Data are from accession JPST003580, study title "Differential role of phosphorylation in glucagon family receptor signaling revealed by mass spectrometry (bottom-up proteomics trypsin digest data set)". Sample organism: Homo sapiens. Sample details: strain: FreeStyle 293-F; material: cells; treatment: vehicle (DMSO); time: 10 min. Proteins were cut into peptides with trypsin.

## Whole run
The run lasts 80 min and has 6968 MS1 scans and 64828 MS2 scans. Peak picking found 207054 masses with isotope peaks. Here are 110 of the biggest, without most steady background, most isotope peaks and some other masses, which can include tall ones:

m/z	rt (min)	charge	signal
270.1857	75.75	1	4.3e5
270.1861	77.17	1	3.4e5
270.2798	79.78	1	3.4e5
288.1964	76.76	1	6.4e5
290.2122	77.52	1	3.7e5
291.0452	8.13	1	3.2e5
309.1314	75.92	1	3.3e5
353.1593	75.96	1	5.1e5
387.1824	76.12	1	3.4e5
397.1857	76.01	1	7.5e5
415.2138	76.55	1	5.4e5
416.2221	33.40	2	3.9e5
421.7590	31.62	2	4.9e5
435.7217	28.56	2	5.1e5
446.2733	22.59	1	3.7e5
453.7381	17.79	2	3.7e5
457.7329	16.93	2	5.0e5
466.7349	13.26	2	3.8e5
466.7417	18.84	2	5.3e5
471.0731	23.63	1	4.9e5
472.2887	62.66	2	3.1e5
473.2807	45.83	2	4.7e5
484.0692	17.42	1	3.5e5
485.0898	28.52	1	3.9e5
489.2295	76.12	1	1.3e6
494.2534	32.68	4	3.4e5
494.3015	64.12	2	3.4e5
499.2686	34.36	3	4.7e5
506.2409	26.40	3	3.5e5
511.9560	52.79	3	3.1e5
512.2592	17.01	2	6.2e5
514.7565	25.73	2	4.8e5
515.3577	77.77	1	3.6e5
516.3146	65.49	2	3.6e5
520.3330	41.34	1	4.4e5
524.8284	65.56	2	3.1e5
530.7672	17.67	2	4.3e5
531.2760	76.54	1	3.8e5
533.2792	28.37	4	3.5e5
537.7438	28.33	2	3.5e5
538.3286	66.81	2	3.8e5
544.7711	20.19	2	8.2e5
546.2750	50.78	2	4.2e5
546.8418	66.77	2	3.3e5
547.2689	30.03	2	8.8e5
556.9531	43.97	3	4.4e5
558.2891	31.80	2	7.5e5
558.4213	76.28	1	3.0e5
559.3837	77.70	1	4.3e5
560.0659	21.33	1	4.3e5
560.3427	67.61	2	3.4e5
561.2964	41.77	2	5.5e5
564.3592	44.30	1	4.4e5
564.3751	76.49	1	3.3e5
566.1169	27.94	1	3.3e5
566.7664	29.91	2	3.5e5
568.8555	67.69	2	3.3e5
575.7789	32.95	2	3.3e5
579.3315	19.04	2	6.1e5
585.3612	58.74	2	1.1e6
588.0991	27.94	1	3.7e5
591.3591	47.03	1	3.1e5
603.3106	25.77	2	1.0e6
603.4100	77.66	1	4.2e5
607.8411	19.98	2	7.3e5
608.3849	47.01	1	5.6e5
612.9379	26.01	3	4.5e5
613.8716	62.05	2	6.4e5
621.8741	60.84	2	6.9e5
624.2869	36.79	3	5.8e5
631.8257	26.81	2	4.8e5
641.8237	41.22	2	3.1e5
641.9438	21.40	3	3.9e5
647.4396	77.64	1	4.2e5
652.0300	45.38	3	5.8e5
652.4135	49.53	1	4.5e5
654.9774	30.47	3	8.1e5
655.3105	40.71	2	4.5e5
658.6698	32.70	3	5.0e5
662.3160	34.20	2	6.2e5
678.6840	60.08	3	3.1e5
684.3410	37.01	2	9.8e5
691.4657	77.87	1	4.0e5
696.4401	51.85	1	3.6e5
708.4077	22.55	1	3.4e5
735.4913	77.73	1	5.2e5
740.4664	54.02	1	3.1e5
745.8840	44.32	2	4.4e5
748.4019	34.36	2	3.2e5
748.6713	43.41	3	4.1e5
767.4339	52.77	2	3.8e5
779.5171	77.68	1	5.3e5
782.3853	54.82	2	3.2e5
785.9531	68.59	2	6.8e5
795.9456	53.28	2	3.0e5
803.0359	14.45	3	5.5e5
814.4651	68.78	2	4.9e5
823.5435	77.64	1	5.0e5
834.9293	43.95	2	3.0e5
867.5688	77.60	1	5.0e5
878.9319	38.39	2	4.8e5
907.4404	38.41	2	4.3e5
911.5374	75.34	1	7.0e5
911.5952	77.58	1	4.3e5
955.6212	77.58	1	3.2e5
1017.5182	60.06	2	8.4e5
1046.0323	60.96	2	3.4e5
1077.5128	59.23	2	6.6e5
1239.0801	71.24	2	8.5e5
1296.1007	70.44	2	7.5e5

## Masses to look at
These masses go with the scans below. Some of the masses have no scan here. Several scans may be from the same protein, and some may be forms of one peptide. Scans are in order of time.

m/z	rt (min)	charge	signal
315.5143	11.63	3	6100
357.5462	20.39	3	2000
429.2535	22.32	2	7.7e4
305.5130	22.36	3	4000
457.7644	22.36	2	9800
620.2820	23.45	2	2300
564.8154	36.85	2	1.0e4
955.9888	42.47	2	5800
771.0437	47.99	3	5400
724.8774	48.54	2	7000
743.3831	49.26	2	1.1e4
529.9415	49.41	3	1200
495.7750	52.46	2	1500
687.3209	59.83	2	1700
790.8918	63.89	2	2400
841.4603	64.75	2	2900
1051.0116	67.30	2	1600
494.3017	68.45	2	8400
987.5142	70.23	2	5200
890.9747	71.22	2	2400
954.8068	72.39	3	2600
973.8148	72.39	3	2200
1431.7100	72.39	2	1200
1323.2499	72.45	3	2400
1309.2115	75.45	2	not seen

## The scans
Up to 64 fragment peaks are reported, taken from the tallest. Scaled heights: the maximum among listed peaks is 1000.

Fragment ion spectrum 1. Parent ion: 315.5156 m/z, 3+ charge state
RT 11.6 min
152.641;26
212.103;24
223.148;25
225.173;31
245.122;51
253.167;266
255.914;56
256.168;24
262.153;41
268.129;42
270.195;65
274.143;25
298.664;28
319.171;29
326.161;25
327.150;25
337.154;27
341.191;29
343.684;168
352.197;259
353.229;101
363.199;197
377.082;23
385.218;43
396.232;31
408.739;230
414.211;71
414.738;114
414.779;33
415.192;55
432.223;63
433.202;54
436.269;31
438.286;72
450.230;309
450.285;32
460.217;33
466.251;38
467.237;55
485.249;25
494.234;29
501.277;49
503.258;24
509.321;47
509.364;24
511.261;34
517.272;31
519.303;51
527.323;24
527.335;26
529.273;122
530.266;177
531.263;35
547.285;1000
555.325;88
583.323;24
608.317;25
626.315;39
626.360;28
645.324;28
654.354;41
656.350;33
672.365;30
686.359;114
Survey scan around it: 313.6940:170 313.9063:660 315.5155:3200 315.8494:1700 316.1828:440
Assignment: QIRQGNTK (0.60)
Peak annotations: [(547.285, "y5"), (274.143, "y5++"), (352.197, "y6++"), (408.739, "y7++"), (529.273, "y5-H2O"), (530.266, "y5-NH3"), (686.359, "y6-NH3"), (343.684, "y6-NH3++"), (270.195, "int(IR)")]

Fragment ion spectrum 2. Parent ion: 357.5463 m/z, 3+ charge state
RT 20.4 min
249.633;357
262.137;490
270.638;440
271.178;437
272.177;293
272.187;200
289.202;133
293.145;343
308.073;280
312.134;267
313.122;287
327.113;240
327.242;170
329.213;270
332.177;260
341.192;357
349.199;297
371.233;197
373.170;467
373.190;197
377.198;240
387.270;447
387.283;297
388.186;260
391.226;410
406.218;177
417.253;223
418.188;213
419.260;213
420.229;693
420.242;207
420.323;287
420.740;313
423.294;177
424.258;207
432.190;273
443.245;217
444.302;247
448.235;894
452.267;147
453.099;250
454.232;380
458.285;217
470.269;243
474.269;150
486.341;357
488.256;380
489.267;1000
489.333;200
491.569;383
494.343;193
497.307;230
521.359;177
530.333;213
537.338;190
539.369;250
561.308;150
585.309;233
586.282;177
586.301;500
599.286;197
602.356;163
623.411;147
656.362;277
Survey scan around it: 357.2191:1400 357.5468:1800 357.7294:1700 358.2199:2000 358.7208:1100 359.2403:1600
Assignment: no peptide assigned

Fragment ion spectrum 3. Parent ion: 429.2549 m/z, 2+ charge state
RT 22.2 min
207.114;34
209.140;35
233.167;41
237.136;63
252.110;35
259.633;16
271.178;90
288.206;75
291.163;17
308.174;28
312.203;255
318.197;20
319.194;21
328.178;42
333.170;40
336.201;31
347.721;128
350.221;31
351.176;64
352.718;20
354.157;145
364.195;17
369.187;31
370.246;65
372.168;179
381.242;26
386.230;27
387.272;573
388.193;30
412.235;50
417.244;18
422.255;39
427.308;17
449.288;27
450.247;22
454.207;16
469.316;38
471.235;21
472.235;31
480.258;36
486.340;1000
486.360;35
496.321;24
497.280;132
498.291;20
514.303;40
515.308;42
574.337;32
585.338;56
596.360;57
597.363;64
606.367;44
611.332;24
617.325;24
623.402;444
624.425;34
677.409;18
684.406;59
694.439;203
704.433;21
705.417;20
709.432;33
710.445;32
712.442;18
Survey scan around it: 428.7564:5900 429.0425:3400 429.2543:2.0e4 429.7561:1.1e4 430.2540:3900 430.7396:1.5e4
Assignment: YAHVVLR (0.99)
Peak annotations: [(288.206, "y2"), (387.272, "y3"), (486.340, "y4"), (623.402, "y5"), (312.203, "y5++"), (694.439, "y6"), (347.721, "y6++"), (372.168, "b3"), (471.235, "b4"), (271.178, "y2-NH3"), (370.246, "y3-NH3"), (469.316, "y4-NH3"), (606.367, "y5-NH3"), (677.409, "y6-NH3"), (354.157, "b3-H2O"), (207.114, "a2"), (209.140, "int(HV-CO)"), (237.136, "int(HV)"), (308.174, "int(AHV)"), (336.201, "int(HVV)"), (449.288, "int(HVVL)")]
Probably mixed in: TAVAPIER, charge 2, m/z 428.75; its peaks: y3 417.244, y4 514.303, y5 585.338, y6 684.406

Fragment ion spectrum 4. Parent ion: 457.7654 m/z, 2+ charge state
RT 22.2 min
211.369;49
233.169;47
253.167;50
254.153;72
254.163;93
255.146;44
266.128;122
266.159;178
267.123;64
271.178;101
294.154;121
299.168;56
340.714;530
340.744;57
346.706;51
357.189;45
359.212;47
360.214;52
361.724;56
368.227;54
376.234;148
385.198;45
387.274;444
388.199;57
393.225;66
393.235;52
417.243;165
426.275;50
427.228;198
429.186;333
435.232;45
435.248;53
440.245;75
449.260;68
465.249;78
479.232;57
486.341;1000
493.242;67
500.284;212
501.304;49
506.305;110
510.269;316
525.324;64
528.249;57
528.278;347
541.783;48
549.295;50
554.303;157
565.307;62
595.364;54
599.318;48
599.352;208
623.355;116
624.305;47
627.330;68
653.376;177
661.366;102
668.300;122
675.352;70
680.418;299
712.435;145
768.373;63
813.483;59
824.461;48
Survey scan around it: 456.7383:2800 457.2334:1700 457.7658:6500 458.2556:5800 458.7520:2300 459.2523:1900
Compared with scan 3, the neutral mass is about 57.02 Da heavier. Shared peaks include scan 3's y3 and y4. Moved by the same mass, divided by the ion's charge: that scan's b3 to 429.186, b4 to 528.249, y5 to 680.418, y5++ to 340.714, y6++ to 376.234.
Assignment: YAH[Carbamidomethyl]VVLR (0.90)
Peak annotations: [(387.274, "y3"), (486.341, "y4"), (680.418, "y5"), (340.714, "y5++"), (376.234, "y6++"), (429.186, "b3"), (528.249, "b4"), (627.330, "b5"), (271.178, "y2-NH3"), (393.225, "int(H[Carbamidomethyl]VV)")]

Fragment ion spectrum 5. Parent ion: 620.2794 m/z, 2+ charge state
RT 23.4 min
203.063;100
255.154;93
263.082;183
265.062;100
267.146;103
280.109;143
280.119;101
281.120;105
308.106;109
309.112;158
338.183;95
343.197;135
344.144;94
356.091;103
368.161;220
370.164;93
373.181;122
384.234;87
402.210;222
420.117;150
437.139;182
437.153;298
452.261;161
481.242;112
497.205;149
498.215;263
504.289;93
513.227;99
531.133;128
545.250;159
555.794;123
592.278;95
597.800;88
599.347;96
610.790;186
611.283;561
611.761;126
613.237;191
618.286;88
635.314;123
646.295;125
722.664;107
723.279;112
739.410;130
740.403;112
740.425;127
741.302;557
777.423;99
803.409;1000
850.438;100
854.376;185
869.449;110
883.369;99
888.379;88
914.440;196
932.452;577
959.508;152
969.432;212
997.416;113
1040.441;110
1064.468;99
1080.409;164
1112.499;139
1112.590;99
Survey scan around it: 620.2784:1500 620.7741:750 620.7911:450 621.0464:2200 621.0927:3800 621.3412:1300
Assignment: QAAN[Deamidated]LQDC[Carbamidomethyl]YR (0.60); alternatively Q[Deamidated]AANLQDC[Carbamidomethyl]YR (0.20); alternatively QAANLQDC[Carbamidomethyl]YR at M+1 (0.15)
Peak annotations (top candidate): [(338.183, "y2"), (498.215, "y3"), (613.237, "y4"), (741.302, "y5"), (854.376, "y6"), (1040.441, "y8"), (723.279, "y5-H2O"), (368.161, "b4-H2O"), (481.242, "b5-H2O"), (611.761, "parent-NH3++")]

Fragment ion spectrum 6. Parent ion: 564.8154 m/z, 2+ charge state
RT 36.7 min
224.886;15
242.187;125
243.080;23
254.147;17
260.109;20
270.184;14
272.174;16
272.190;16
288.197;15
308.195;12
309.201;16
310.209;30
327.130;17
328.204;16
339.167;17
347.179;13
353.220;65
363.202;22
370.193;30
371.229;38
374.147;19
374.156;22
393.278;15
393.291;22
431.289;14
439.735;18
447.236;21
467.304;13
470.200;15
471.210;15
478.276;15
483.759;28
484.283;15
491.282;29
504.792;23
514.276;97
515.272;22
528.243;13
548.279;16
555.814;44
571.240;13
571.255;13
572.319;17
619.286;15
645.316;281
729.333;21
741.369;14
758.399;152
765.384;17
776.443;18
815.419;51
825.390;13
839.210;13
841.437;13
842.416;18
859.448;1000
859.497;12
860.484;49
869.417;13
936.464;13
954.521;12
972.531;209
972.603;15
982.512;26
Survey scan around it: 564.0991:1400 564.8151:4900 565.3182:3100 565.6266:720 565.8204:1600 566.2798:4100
Assignment: [Carbamidomethyl]-VITIMQNPR (0.70)
Peak annotations: [(272.174, "y2"), (514.276, "y4"), (645.316, "y5"), (758.399, "y6"), (859.448, "y7"), (972.531, "y8"), (270.184, "b2"), (371.229, "b3"), (954.521, "b8"), (741.369, "y6-NH3"), (841.437, "y7-H2O"), (842.416, "y7-NH3"), (353.220, "b3-H2O"), (242.187, "a2"), (555.814, "parent-H2O++"), (260.109, "int(MQ)")]

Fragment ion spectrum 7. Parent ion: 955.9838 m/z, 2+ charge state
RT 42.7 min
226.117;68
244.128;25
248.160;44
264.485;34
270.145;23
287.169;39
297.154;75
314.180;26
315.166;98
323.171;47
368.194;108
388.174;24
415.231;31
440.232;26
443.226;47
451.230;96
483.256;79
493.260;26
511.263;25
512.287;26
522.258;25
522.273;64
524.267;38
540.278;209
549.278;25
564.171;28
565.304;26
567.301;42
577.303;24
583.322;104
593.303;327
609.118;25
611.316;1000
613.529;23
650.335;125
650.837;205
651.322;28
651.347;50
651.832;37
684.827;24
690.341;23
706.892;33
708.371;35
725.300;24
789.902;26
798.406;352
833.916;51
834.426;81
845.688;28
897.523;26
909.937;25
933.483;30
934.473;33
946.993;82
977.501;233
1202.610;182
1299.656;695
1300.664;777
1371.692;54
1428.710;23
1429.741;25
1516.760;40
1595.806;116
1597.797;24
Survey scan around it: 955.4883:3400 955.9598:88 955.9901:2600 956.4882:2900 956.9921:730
Assignment: ATAAPAGAPPQPQDLEFTK at M+1 (0.90)
Peak annotations: [(248.160, "y2"), (524.267, "y4"), (977.501, "y8"), (1202.610, "y10"), (1299.656, "y11"), (650.335, "y11++"), (1595.806, "y15"), (798.406, "y15++"), (833.916, "y16++"), (244.128, "b3"), (315.166, "b4"), (483.256, "b6"), (540.278, "b7"), (611.316, "b8"), (708.371, "b9"), (933.483, "b11"), (789.902, "y15-NH3++"), (226.117, "b3-H2O"), (297.154, "b4-H2O"), (522.273, "b7-H2O"), (593.303, "b8-H2O"), (287.169, "a4"), (583.322, "a8"), (323.171, "int(PPQ)"), (451.230, "int(PQPQ)"), (650.837, "y11++ isotope"), (1300.664, "y11 isotope")]

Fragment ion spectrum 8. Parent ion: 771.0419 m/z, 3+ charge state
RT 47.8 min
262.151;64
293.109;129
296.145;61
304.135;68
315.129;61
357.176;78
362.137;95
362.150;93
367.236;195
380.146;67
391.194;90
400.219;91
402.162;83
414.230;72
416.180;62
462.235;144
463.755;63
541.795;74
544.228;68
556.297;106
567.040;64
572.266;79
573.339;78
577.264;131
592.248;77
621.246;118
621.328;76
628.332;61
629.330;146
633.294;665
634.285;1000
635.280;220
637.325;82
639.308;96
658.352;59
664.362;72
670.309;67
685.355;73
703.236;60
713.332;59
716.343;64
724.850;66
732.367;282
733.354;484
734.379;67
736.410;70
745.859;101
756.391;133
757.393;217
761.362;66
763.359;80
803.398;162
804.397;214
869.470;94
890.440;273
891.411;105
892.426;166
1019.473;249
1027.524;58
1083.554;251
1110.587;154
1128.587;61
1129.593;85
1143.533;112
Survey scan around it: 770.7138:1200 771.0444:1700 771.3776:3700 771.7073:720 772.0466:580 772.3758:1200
Assignment: QASLLGDANIHGHTESM[Oxidation]ISAEL at M+1 (0.25); alternatively QTLGQGSEVLTYSQSDAQRDK (0.20)
More than one peptide fits the precursor and some of the fragments.
Peak annotations (top candidate): [(400.219, "b4"), (685.355, "b7"), (756.391, "b8"), (757.393, "b8 isotope")]

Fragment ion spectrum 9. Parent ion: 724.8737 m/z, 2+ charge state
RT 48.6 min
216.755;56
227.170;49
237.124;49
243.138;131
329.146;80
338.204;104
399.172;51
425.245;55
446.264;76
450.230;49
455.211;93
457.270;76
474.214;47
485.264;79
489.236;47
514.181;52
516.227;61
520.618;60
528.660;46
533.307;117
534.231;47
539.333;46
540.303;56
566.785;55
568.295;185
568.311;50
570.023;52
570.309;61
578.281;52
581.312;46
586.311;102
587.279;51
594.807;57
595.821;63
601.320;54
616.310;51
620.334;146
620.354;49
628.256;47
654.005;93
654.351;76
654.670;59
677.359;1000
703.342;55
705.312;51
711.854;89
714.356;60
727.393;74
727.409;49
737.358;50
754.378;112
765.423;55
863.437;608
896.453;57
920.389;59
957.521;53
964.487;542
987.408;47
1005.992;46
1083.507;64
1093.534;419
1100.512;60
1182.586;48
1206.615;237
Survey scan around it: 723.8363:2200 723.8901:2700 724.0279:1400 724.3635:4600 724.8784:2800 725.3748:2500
Assignment: ELLETWGSSSAIR (0.99)
Peak annotations: [(533.307, "y5"), (620.334, "y6"), (677.359, "y7"), (863.437, "y8"), (964.487, "y9"), (1093.534, "y10"), (1206.615, "y11"), (243.138, "b2"), (485.264, "b4"), (586.311, "b5"), (594.807, "y11-H2O++"), (338.204, "b3-H2O"), (568.295, "b5-H2O"), (754.378, "b6-H2O"), (457.270, "a4")]

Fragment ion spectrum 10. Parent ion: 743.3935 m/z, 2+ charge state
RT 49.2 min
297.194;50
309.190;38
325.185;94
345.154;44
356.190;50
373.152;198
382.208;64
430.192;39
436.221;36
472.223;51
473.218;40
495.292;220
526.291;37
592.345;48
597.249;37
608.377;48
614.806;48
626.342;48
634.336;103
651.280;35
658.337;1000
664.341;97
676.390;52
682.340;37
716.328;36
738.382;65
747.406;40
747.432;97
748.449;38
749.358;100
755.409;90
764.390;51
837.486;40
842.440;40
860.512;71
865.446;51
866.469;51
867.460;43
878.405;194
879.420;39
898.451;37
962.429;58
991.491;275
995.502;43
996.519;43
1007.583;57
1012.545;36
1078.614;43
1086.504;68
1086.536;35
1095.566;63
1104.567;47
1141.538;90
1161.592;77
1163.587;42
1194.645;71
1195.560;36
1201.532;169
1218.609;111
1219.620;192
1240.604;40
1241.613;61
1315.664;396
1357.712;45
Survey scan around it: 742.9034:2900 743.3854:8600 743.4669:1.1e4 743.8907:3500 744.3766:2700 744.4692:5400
Assignment: [Carbamidomethyl]-IPGGIIEDSC[Carbamidomethyl]VLR (0.90)
Peak annotations: [(634.336, "y5"), (749.358, "y6"), (878.405, "y7"), (991.491, "y8"), (1104.567, "y9"), (1161.592, "y10"), (1218.609, "y11"), (1315.664, "y12"), (658.337, "y12++"), (325.185, "b3"), (382.208, "b4"), (495.292, "b5"), (608.377, "b6"), (297.194, "a3")]

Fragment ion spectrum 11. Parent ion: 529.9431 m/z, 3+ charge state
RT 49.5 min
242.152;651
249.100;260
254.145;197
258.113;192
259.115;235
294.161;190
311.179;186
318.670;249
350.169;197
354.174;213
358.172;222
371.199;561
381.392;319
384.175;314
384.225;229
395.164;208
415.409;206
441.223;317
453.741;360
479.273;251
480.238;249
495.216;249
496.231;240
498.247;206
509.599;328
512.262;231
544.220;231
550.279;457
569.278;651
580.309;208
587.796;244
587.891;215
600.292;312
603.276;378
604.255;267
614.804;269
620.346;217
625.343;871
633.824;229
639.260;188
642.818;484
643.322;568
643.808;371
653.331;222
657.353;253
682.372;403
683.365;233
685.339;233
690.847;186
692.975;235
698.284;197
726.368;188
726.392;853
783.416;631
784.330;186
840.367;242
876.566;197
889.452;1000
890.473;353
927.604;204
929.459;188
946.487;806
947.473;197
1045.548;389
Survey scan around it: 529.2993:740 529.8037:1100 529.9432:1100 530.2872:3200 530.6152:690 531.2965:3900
Assignment: TALQEVYTLAEH[Carbamidomethyl]R (0.55); alternatively TALQEVYTLAE[Carbamidomethyl]HR (0.15)
The peaks do not settle the modification site.
Peak annotations (top candidate): [(498.247, "y3"), (569.278, "y4"), (682.372, "y5"), (783.416, "y6"), (946.487, "y7"), (1045.548, "y8"), (587.796, "y9++"), (480.238, "y3-H2O"), (929.459, "y7-NH3"), (642.818, "y10-H2O++"), (643.322, "y10-NH3++"), (889.452, "b8-NH3")]

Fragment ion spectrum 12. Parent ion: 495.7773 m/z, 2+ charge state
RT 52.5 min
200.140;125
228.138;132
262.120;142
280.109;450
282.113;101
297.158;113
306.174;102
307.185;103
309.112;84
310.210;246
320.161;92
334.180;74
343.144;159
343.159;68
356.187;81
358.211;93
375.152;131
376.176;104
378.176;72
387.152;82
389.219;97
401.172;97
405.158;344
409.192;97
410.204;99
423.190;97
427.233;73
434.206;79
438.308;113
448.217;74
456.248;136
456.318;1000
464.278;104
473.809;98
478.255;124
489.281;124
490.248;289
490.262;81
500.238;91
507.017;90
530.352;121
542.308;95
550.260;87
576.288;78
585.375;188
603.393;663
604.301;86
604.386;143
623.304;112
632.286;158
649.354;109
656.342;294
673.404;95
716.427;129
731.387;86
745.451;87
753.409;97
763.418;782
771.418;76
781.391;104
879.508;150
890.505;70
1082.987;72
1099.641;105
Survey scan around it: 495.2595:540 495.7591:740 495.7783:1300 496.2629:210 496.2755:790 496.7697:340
Assignment: [Carbamidomethyl]-GLC[Carbamidomethyl]FPLVK (0.70)
Peak annotations: [(456.318, "y4"), (603.393, "y5"), (763.418, "y6"), (632.286, "b5"), (438.308, "y4-H2O"), (200.140, "a2"), (310.210, "int(PLV)"), (358.211, "int(FPL)"), (405.158, "int(C[Carbamidomethyl]FP)")]

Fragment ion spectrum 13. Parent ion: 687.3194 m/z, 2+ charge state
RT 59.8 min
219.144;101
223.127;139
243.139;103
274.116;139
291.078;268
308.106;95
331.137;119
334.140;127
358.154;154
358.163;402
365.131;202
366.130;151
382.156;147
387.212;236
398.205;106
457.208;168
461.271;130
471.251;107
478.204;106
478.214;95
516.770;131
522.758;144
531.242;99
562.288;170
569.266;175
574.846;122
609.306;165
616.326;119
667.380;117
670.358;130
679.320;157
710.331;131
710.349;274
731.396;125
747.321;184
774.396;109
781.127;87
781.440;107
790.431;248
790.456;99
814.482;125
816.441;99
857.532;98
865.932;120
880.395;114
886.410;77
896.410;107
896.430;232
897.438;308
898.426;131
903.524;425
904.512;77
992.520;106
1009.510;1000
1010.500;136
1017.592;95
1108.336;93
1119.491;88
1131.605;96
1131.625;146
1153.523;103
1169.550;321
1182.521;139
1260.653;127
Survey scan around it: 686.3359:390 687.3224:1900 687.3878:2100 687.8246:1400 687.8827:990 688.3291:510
Assignment: [Carbamidomethyl]-FC[Carbamidomethyl]IWTESAFR (0.85)
Peak annotations: [(609.306, "y5"), (710.349, "y6"), (896.430, "y7"), (1009.510, "y8"), (1169.550, "y9"), (365.131, "b2"), (478.214, "b3"), (747.321, "b5-H2O")]

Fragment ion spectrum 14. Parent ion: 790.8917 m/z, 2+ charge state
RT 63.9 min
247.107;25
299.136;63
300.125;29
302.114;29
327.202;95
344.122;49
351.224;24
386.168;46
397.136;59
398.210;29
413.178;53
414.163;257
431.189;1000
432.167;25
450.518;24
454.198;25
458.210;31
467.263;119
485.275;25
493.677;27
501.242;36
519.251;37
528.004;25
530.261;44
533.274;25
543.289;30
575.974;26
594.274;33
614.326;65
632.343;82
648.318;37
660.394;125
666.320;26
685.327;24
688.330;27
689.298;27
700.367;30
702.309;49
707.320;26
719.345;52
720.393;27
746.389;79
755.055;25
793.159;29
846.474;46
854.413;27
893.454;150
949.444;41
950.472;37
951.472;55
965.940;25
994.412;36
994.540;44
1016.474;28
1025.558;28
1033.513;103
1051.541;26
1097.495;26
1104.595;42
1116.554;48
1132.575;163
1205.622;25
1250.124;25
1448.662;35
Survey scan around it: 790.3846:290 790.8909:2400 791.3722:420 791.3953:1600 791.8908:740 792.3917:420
Assignment: [Carbamidomethyl]-GVLSAFNFGTVPSNN (0.65)
Peak annotations: [(247.107, "y2"), (431.189, "y4"), (530.261, "y5"), (688.330, "y7"), (949.444, "y9"), (327.202, "b3"), (485.275, "b5"), (632.343, "b6"), (746.389, "b7"), (893.454, "b8"), (950.472, "b9"), (1051.541, "b10"), (413.178, "y4-H2O"), (414.163, "y4-NH3"), (467.263, "b5-H2O"), (614.326, "b6-H2O"), (1033.513, "b10-H2O"), (1132.575, "b11-H2O"), (299.136, "int(PSN)")]

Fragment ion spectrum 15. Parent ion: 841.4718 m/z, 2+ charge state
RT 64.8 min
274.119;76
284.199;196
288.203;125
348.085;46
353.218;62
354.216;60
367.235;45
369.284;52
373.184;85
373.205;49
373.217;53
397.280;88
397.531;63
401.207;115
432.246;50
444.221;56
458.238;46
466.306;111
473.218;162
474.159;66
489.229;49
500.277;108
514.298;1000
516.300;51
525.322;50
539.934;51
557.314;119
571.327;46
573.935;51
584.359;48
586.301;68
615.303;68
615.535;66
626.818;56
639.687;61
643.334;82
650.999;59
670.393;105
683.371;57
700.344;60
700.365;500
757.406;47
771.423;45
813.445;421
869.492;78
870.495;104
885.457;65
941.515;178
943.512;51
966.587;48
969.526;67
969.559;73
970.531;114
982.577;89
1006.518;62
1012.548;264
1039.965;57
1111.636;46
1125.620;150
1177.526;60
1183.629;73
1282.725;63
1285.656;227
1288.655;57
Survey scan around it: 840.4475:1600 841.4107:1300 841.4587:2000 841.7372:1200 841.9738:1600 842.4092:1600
Assignment: AVLIC[Carbamidomethyl]LAQLGEPELR (0.99)
Peak annotations: [(288.203, "y2"), (514.298, "y4"), (643.334, "y5"), (700.365, "y6"), (813.445, "y7"), (941.515, "y8"), (1012.548, "y9"), (1125.620, "y10"), (1285.656, "y11"), (284.199, "b3"), (397.280, "b4"), (557.314, "b5"), (670.393, "b6"), (869.492, "b8"), (982.577, "b9"), (369.284, "a4"), (473.218, "int(C[Carbamidomethyl]LAQ)")]

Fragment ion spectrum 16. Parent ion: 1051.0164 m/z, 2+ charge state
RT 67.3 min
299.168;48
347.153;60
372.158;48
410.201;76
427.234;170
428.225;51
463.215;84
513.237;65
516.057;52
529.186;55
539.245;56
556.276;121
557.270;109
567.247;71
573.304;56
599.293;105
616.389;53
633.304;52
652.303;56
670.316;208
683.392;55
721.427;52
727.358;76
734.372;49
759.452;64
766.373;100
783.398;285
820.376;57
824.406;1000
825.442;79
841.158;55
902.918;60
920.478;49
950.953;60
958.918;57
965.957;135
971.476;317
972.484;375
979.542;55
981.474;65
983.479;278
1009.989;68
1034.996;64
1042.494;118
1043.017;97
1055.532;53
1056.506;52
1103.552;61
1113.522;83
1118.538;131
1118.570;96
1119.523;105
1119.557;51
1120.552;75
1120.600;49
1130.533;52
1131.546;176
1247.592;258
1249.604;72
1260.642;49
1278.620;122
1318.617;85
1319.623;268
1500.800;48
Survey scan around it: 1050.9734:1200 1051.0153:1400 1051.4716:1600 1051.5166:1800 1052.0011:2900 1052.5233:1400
Assignment: [Carbamidomethyl]-LQQENLAEFFPQNYFR (0.85)
Peak annotations: [(599.293, "y4"), (727.358, "y5"), (824.406, "y6"), (971.476, "y7"), (1118.538, "y8"), (1247.592, "y9"), (1318.617, "y10"), (965.957, "y15++"), (299.168, "b2"), (427.234, "b3"), (556.276, "b4"), (670.316, "b5"), (783.398, "b6"), (983.479, "b8"), (1130.533, "b9"), (410.201, "b3-NH3"), (539.245, "b4-NH3"), (652.303, "b5-H2O"), (766.373, "b6-NH3"), (1113.522, "b9-NH3"), (1042.494, "parent-NH3++"), (972.484, "y7 isotope")]

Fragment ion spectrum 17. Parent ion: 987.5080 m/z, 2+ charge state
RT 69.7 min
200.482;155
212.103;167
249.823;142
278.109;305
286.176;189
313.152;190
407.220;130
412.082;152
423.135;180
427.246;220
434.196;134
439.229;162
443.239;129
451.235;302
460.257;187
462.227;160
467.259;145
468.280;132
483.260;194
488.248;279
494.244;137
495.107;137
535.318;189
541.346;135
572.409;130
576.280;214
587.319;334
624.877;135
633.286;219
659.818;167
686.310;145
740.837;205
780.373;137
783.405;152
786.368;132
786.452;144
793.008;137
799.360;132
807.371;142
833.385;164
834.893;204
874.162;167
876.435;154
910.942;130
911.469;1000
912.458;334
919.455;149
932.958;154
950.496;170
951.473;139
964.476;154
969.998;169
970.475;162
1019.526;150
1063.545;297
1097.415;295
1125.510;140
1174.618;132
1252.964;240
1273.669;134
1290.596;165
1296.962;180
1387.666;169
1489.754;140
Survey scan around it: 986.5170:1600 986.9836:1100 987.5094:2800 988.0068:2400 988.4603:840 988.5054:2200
Assignment: [Carbamidomethyl]-YGPIVDVYVPLDFYTR (0.40)
Peak annotations: [(439.229, "y3"), (911.469, "y7"), (1387.666, "y11"), (278.109, "b2"), (488.248, "b4"), (587.319, "b5"), (964.476, "b8"), (1063.545, "b9"), (1273.669, "b11"), (783.405, "b7-H2O"), (460.257, "a4")]

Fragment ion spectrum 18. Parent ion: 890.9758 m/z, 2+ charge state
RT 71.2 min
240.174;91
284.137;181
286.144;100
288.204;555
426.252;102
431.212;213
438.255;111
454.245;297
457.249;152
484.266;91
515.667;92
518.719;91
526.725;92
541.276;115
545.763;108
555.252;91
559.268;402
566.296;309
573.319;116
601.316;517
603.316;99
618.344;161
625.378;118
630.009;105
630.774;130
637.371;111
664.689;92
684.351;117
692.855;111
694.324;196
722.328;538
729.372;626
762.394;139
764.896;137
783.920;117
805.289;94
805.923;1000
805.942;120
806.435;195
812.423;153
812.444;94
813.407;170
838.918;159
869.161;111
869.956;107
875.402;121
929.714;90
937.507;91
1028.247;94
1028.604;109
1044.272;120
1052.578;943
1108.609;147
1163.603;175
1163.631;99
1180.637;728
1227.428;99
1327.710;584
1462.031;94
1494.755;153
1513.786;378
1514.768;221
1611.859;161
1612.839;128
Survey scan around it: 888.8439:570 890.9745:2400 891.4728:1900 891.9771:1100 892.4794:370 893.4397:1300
Assignment: [Carbamidomethyl]-IPWFQYPIIYDIR (0.90)
Peak annotations: [(288.204, "y2"), (566.296, "y4"), (1052.578, "y8"), (1180.637, "y9"), (1327.710, "y10"), (1513.786, "y11"), (805.923, "y12++"), (454.245, "b3"), (601.316, "b4"), (729.372, "b5"), (1163.603, "y9-NH3"), (875.402, "b6-NH3"), (240.174, "a2"), (426.252, "a3"), (573.319, "a4"), (559.268, "int(PWFQ)"), (722.328, "int(PWFQY)")]

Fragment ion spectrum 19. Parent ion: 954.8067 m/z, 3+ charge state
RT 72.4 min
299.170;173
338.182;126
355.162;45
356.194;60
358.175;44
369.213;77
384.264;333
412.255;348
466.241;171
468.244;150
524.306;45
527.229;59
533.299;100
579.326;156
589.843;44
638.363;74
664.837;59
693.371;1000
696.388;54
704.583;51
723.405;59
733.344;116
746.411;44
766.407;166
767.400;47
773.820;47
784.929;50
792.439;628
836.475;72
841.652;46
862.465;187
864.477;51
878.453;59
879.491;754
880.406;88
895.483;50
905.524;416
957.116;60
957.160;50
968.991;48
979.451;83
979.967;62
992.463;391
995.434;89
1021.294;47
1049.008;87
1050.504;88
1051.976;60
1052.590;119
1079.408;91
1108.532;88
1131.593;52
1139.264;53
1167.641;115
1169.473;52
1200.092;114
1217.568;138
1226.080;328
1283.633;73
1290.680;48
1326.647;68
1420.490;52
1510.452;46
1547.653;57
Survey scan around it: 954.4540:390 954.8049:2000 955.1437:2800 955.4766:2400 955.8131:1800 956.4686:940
Assignment: ALNIPEQLPQWDMC[Carbamidomethyl]NFLVNLQYR (0.99)
Peak annotations: [(338.182, "y2"), (466.241, "y3"), (579.326, "y4"), (693.371, "y5"), (792.439, "y6"), (905.524, "y7"), (1052.590, "y8"), (1326.647, "y10"), (992.463, "y15++"), (1049.008, "y16++"), (1226.080, "y19++"), (299.170, "b3"), (412.255, "b4"), (638.363, "b6"), (766.407, "b7"), (879.491, "b8"), (1290.680, "b11"), (1217.568, "y19-NH3++"), (862.465, "b8-NH3"), (355.162, "int(PEQ)"), (356.194, "int(NLQ)"), (468.244, "int(IPEQ)")]

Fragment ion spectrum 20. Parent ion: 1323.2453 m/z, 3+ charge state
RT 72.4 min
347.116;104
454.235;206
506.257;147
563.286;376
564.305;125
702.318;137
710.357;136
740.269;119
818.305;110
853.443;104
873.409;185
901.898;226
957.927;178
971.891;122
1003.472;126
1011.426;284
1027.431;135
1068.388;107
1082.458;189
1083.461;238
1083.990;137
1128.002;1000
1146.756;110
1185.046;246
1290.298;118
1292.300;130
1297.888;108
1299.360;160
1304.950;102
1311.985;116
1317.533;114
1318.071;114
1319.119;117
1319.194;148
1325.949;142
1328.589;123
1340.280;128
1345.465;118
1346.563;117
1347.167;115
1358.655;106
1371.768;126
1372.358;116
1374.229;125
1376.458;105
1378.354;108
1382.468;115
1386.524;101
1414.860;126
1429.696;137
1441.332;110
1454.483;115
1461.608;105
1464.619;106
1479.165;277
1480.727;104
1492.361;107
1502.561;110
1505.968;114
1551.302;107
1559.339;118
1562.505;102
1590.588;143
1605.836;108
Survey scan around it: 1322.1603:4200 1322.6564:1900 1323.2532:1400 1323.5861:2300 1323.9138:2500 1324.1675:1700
Assignment: C[Carbamidomethyl]WTYETAVALDC[Carbamidomethyl]EIPNELPYNDYFEYFGPDFK at M+1 (0.80)
Peak annotations: [(506.257, "y4"), (563.286, "y5"), (710.357, "y6"), (873.409, "y7"), (957.927, "y15++"), (1128.002, "y18++"), (347.116, "b2"), (740.269, "b5"), (1011.426, "b8"), (1082.458, "b9"), (1083.461, "b9 isotope")]

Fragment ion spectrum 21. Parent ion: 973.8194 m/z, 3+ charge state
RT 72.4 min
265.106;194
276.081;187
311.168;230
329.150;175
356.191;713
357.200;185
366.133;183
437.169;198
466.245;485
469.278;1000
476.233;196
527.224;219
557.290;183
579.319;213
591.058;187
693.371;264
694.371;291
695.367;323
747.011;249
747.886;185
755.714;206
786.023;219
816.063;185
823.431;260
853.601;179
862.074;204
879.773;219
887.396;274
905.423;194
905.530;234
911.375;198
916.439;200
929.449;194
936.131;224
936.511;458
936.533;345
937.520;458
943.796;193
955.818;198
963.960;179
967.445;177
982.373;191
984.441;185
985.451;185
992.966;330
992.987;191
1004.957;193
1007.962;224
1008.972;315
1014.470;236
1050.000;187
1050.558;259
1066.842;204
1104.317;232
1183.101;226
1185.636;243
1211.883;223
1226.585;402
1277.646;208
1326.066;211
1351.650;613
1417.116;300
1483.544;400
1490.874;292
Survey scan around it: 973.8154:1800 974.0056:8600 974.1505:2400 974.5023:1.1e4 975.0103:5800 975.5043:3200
Assignment: [Carbamidomethyl]-ALNIPEQLPQWDMC[Carbamidomethyl]NFLVNLQYR (0.40)
Peak annotations: [(466.245, "y3"), (579.319, "y4"), (693.371, "y5"), (905.530, "y7"), (356.191, "b3"), (469.278, "b4"), (695.367, "b6"), (823.431, "b7"), (936.511, "b8"), (527.224, "int(PQWD)"), (937.520, "b8 isotope")]

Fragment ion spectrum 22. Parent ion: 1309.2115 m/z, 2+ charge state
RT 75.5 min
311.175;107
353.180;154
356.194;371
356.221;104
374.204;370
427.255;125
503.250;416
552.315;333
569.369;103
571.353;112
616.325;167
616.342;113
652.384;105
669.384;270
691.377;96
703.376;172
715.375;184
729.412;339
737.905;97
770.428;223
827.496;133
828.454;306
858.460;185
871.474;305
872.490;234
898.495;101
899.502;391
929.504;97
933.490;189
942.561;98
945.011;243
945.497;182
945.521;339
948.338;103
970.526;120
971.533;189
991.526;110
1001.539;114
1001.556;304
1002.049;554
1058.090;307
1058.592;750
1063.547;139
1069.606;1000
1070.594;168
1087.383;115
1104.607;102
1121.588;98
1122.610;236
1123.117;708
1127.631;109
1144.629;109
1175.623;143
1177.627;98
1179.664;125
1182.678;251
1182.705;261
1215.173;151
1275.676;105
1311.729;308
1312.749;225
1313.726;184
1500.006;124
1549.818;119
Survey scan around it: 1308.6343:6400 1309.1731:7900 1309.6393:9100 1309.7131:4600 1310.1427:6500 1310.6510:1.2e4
Assignment: VGAGAPVYLAAVLEYLTAEILELAGN (0.99)
Peak annotations: [(374.204, "y4"), (503.250, "y5"), (616.325, "y6"), (729.412, "y7"), (858.460, "y8"), (929.504, "y9"), (356.194, "b5"), (552.315, "b7"), (715.375, "b8"), (828.454, "b9"), (899.502, "b10"), (970.526, "b11"), (1069.606, "b12"), (1182.678, "b13"), (1311.729, "b14"), (356.221, "int(EIL)"), (427.255, "int(AEIL)")]

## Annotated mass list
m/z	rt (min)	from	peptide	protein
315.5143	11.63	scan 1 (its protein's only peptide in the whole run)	QIRQGNTK (uncertain)	MSN (or a close relative), if the peptide is right (rests on one peptide)
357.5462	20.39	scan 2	no label	-
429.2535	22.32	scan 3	YAHVVLR	RPS18
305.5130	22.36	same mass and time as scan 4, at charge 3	YAH[Carbamidomethyl]VVLR	RPS18
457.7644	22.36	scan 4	YAH[Carbamidomethyl]VVLR	RPS18
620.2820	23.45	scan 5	QAAN[Deamidated]LQDC[Carbamidomethyl]YR (modification uncertain)	MSH2
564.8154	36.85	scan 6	[Carbamidomethyl]-VITIMQNPR (uncertain)	RPS18, if the peptide is right
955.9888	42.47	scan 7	ATAAPAGAPPQPQDLEFTK at M+1	UQCRC2
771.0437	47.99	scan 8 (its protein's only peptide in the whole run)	QASLLGDANIHGHTESM[Oxidation]ISAEL at M+1 (only a guess)	ROR1, if the peptide is right (rests on one peptide)
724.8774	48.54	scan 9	ELLETWGSSSAIR	TELO2
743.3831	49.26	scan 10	[Carbamidomethyl]-IPGGIIEDSC[Carbamidomethyl]VLR	CCT3
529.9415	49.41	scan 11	TALQEVYTLAEH[Carbamidomethyl]R (uncertain)	IPO8, if the peptide is right
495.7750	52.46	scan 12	[Carbamidomethyl]-GLC[Carbamidomethyl]FPLVK (uncertain)	SLC35B2, if the peptide is right
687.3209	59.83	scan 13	[Carbamidomethyl]-FC[Carbamidomethyl]IWTESAFR	RPL4
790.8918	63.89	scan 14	[Carbamidomethyl]-GVLSAFNFGTVPSNN (uncertain)	IPO8, if the peptide is right
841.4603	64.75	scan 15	AVLIC[Carbamidomethyl]LAQLGEPELR	TELO2
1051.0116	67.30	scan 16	[Carbamidomethyl]-LQQENLAEFFPQNYFR	TELO2
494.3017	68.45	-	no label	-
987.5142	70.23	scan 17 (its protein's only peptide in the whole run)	[Carbamidomethyl]-YGPIVDVYVPLDFYTR (only a guess)	SRSF10, if the peptide is right (rests on one peptide)
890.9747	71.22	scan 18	[Carbamidomethyl]-IPWFQYPIIYDIR	PHB2
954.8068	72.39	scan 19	ALNIPEQLPQWDMC[Carbamidomethyl]NFLVNLQYR	CTSA
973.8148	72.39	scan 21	[Carbamidomethyl]-ALNIPEQLPQWDMC[Carbamidomethyl]NFLVNLQYR (only a guess)	CTSA, if the peptide is right
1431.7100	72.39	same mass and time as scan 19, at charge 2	ALNIPEQLPQWDMC[Carbamidomethyl]NFLVNLQYR	CTSA
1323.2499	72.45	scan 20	C[Carbamidomethyl]WTYETAVALDC[Carbamidomethyl]EIPNELPYNDYFEYFGPDFK at M+1 (uncertain)	HDAC2, if the peptide is right
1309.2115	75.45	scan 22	VGAGAPVYLAAVLEYLTAEILELAGN	H2AX (or a close relative)

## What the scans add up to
- Scans 9, 15 and 16: 3 peptides of Telomere length regulation protein TEL2 homolog (TELO2, Q9Y4R8). These scans cover residues 171-186, 338-350 and 363-377 of its 837 residues.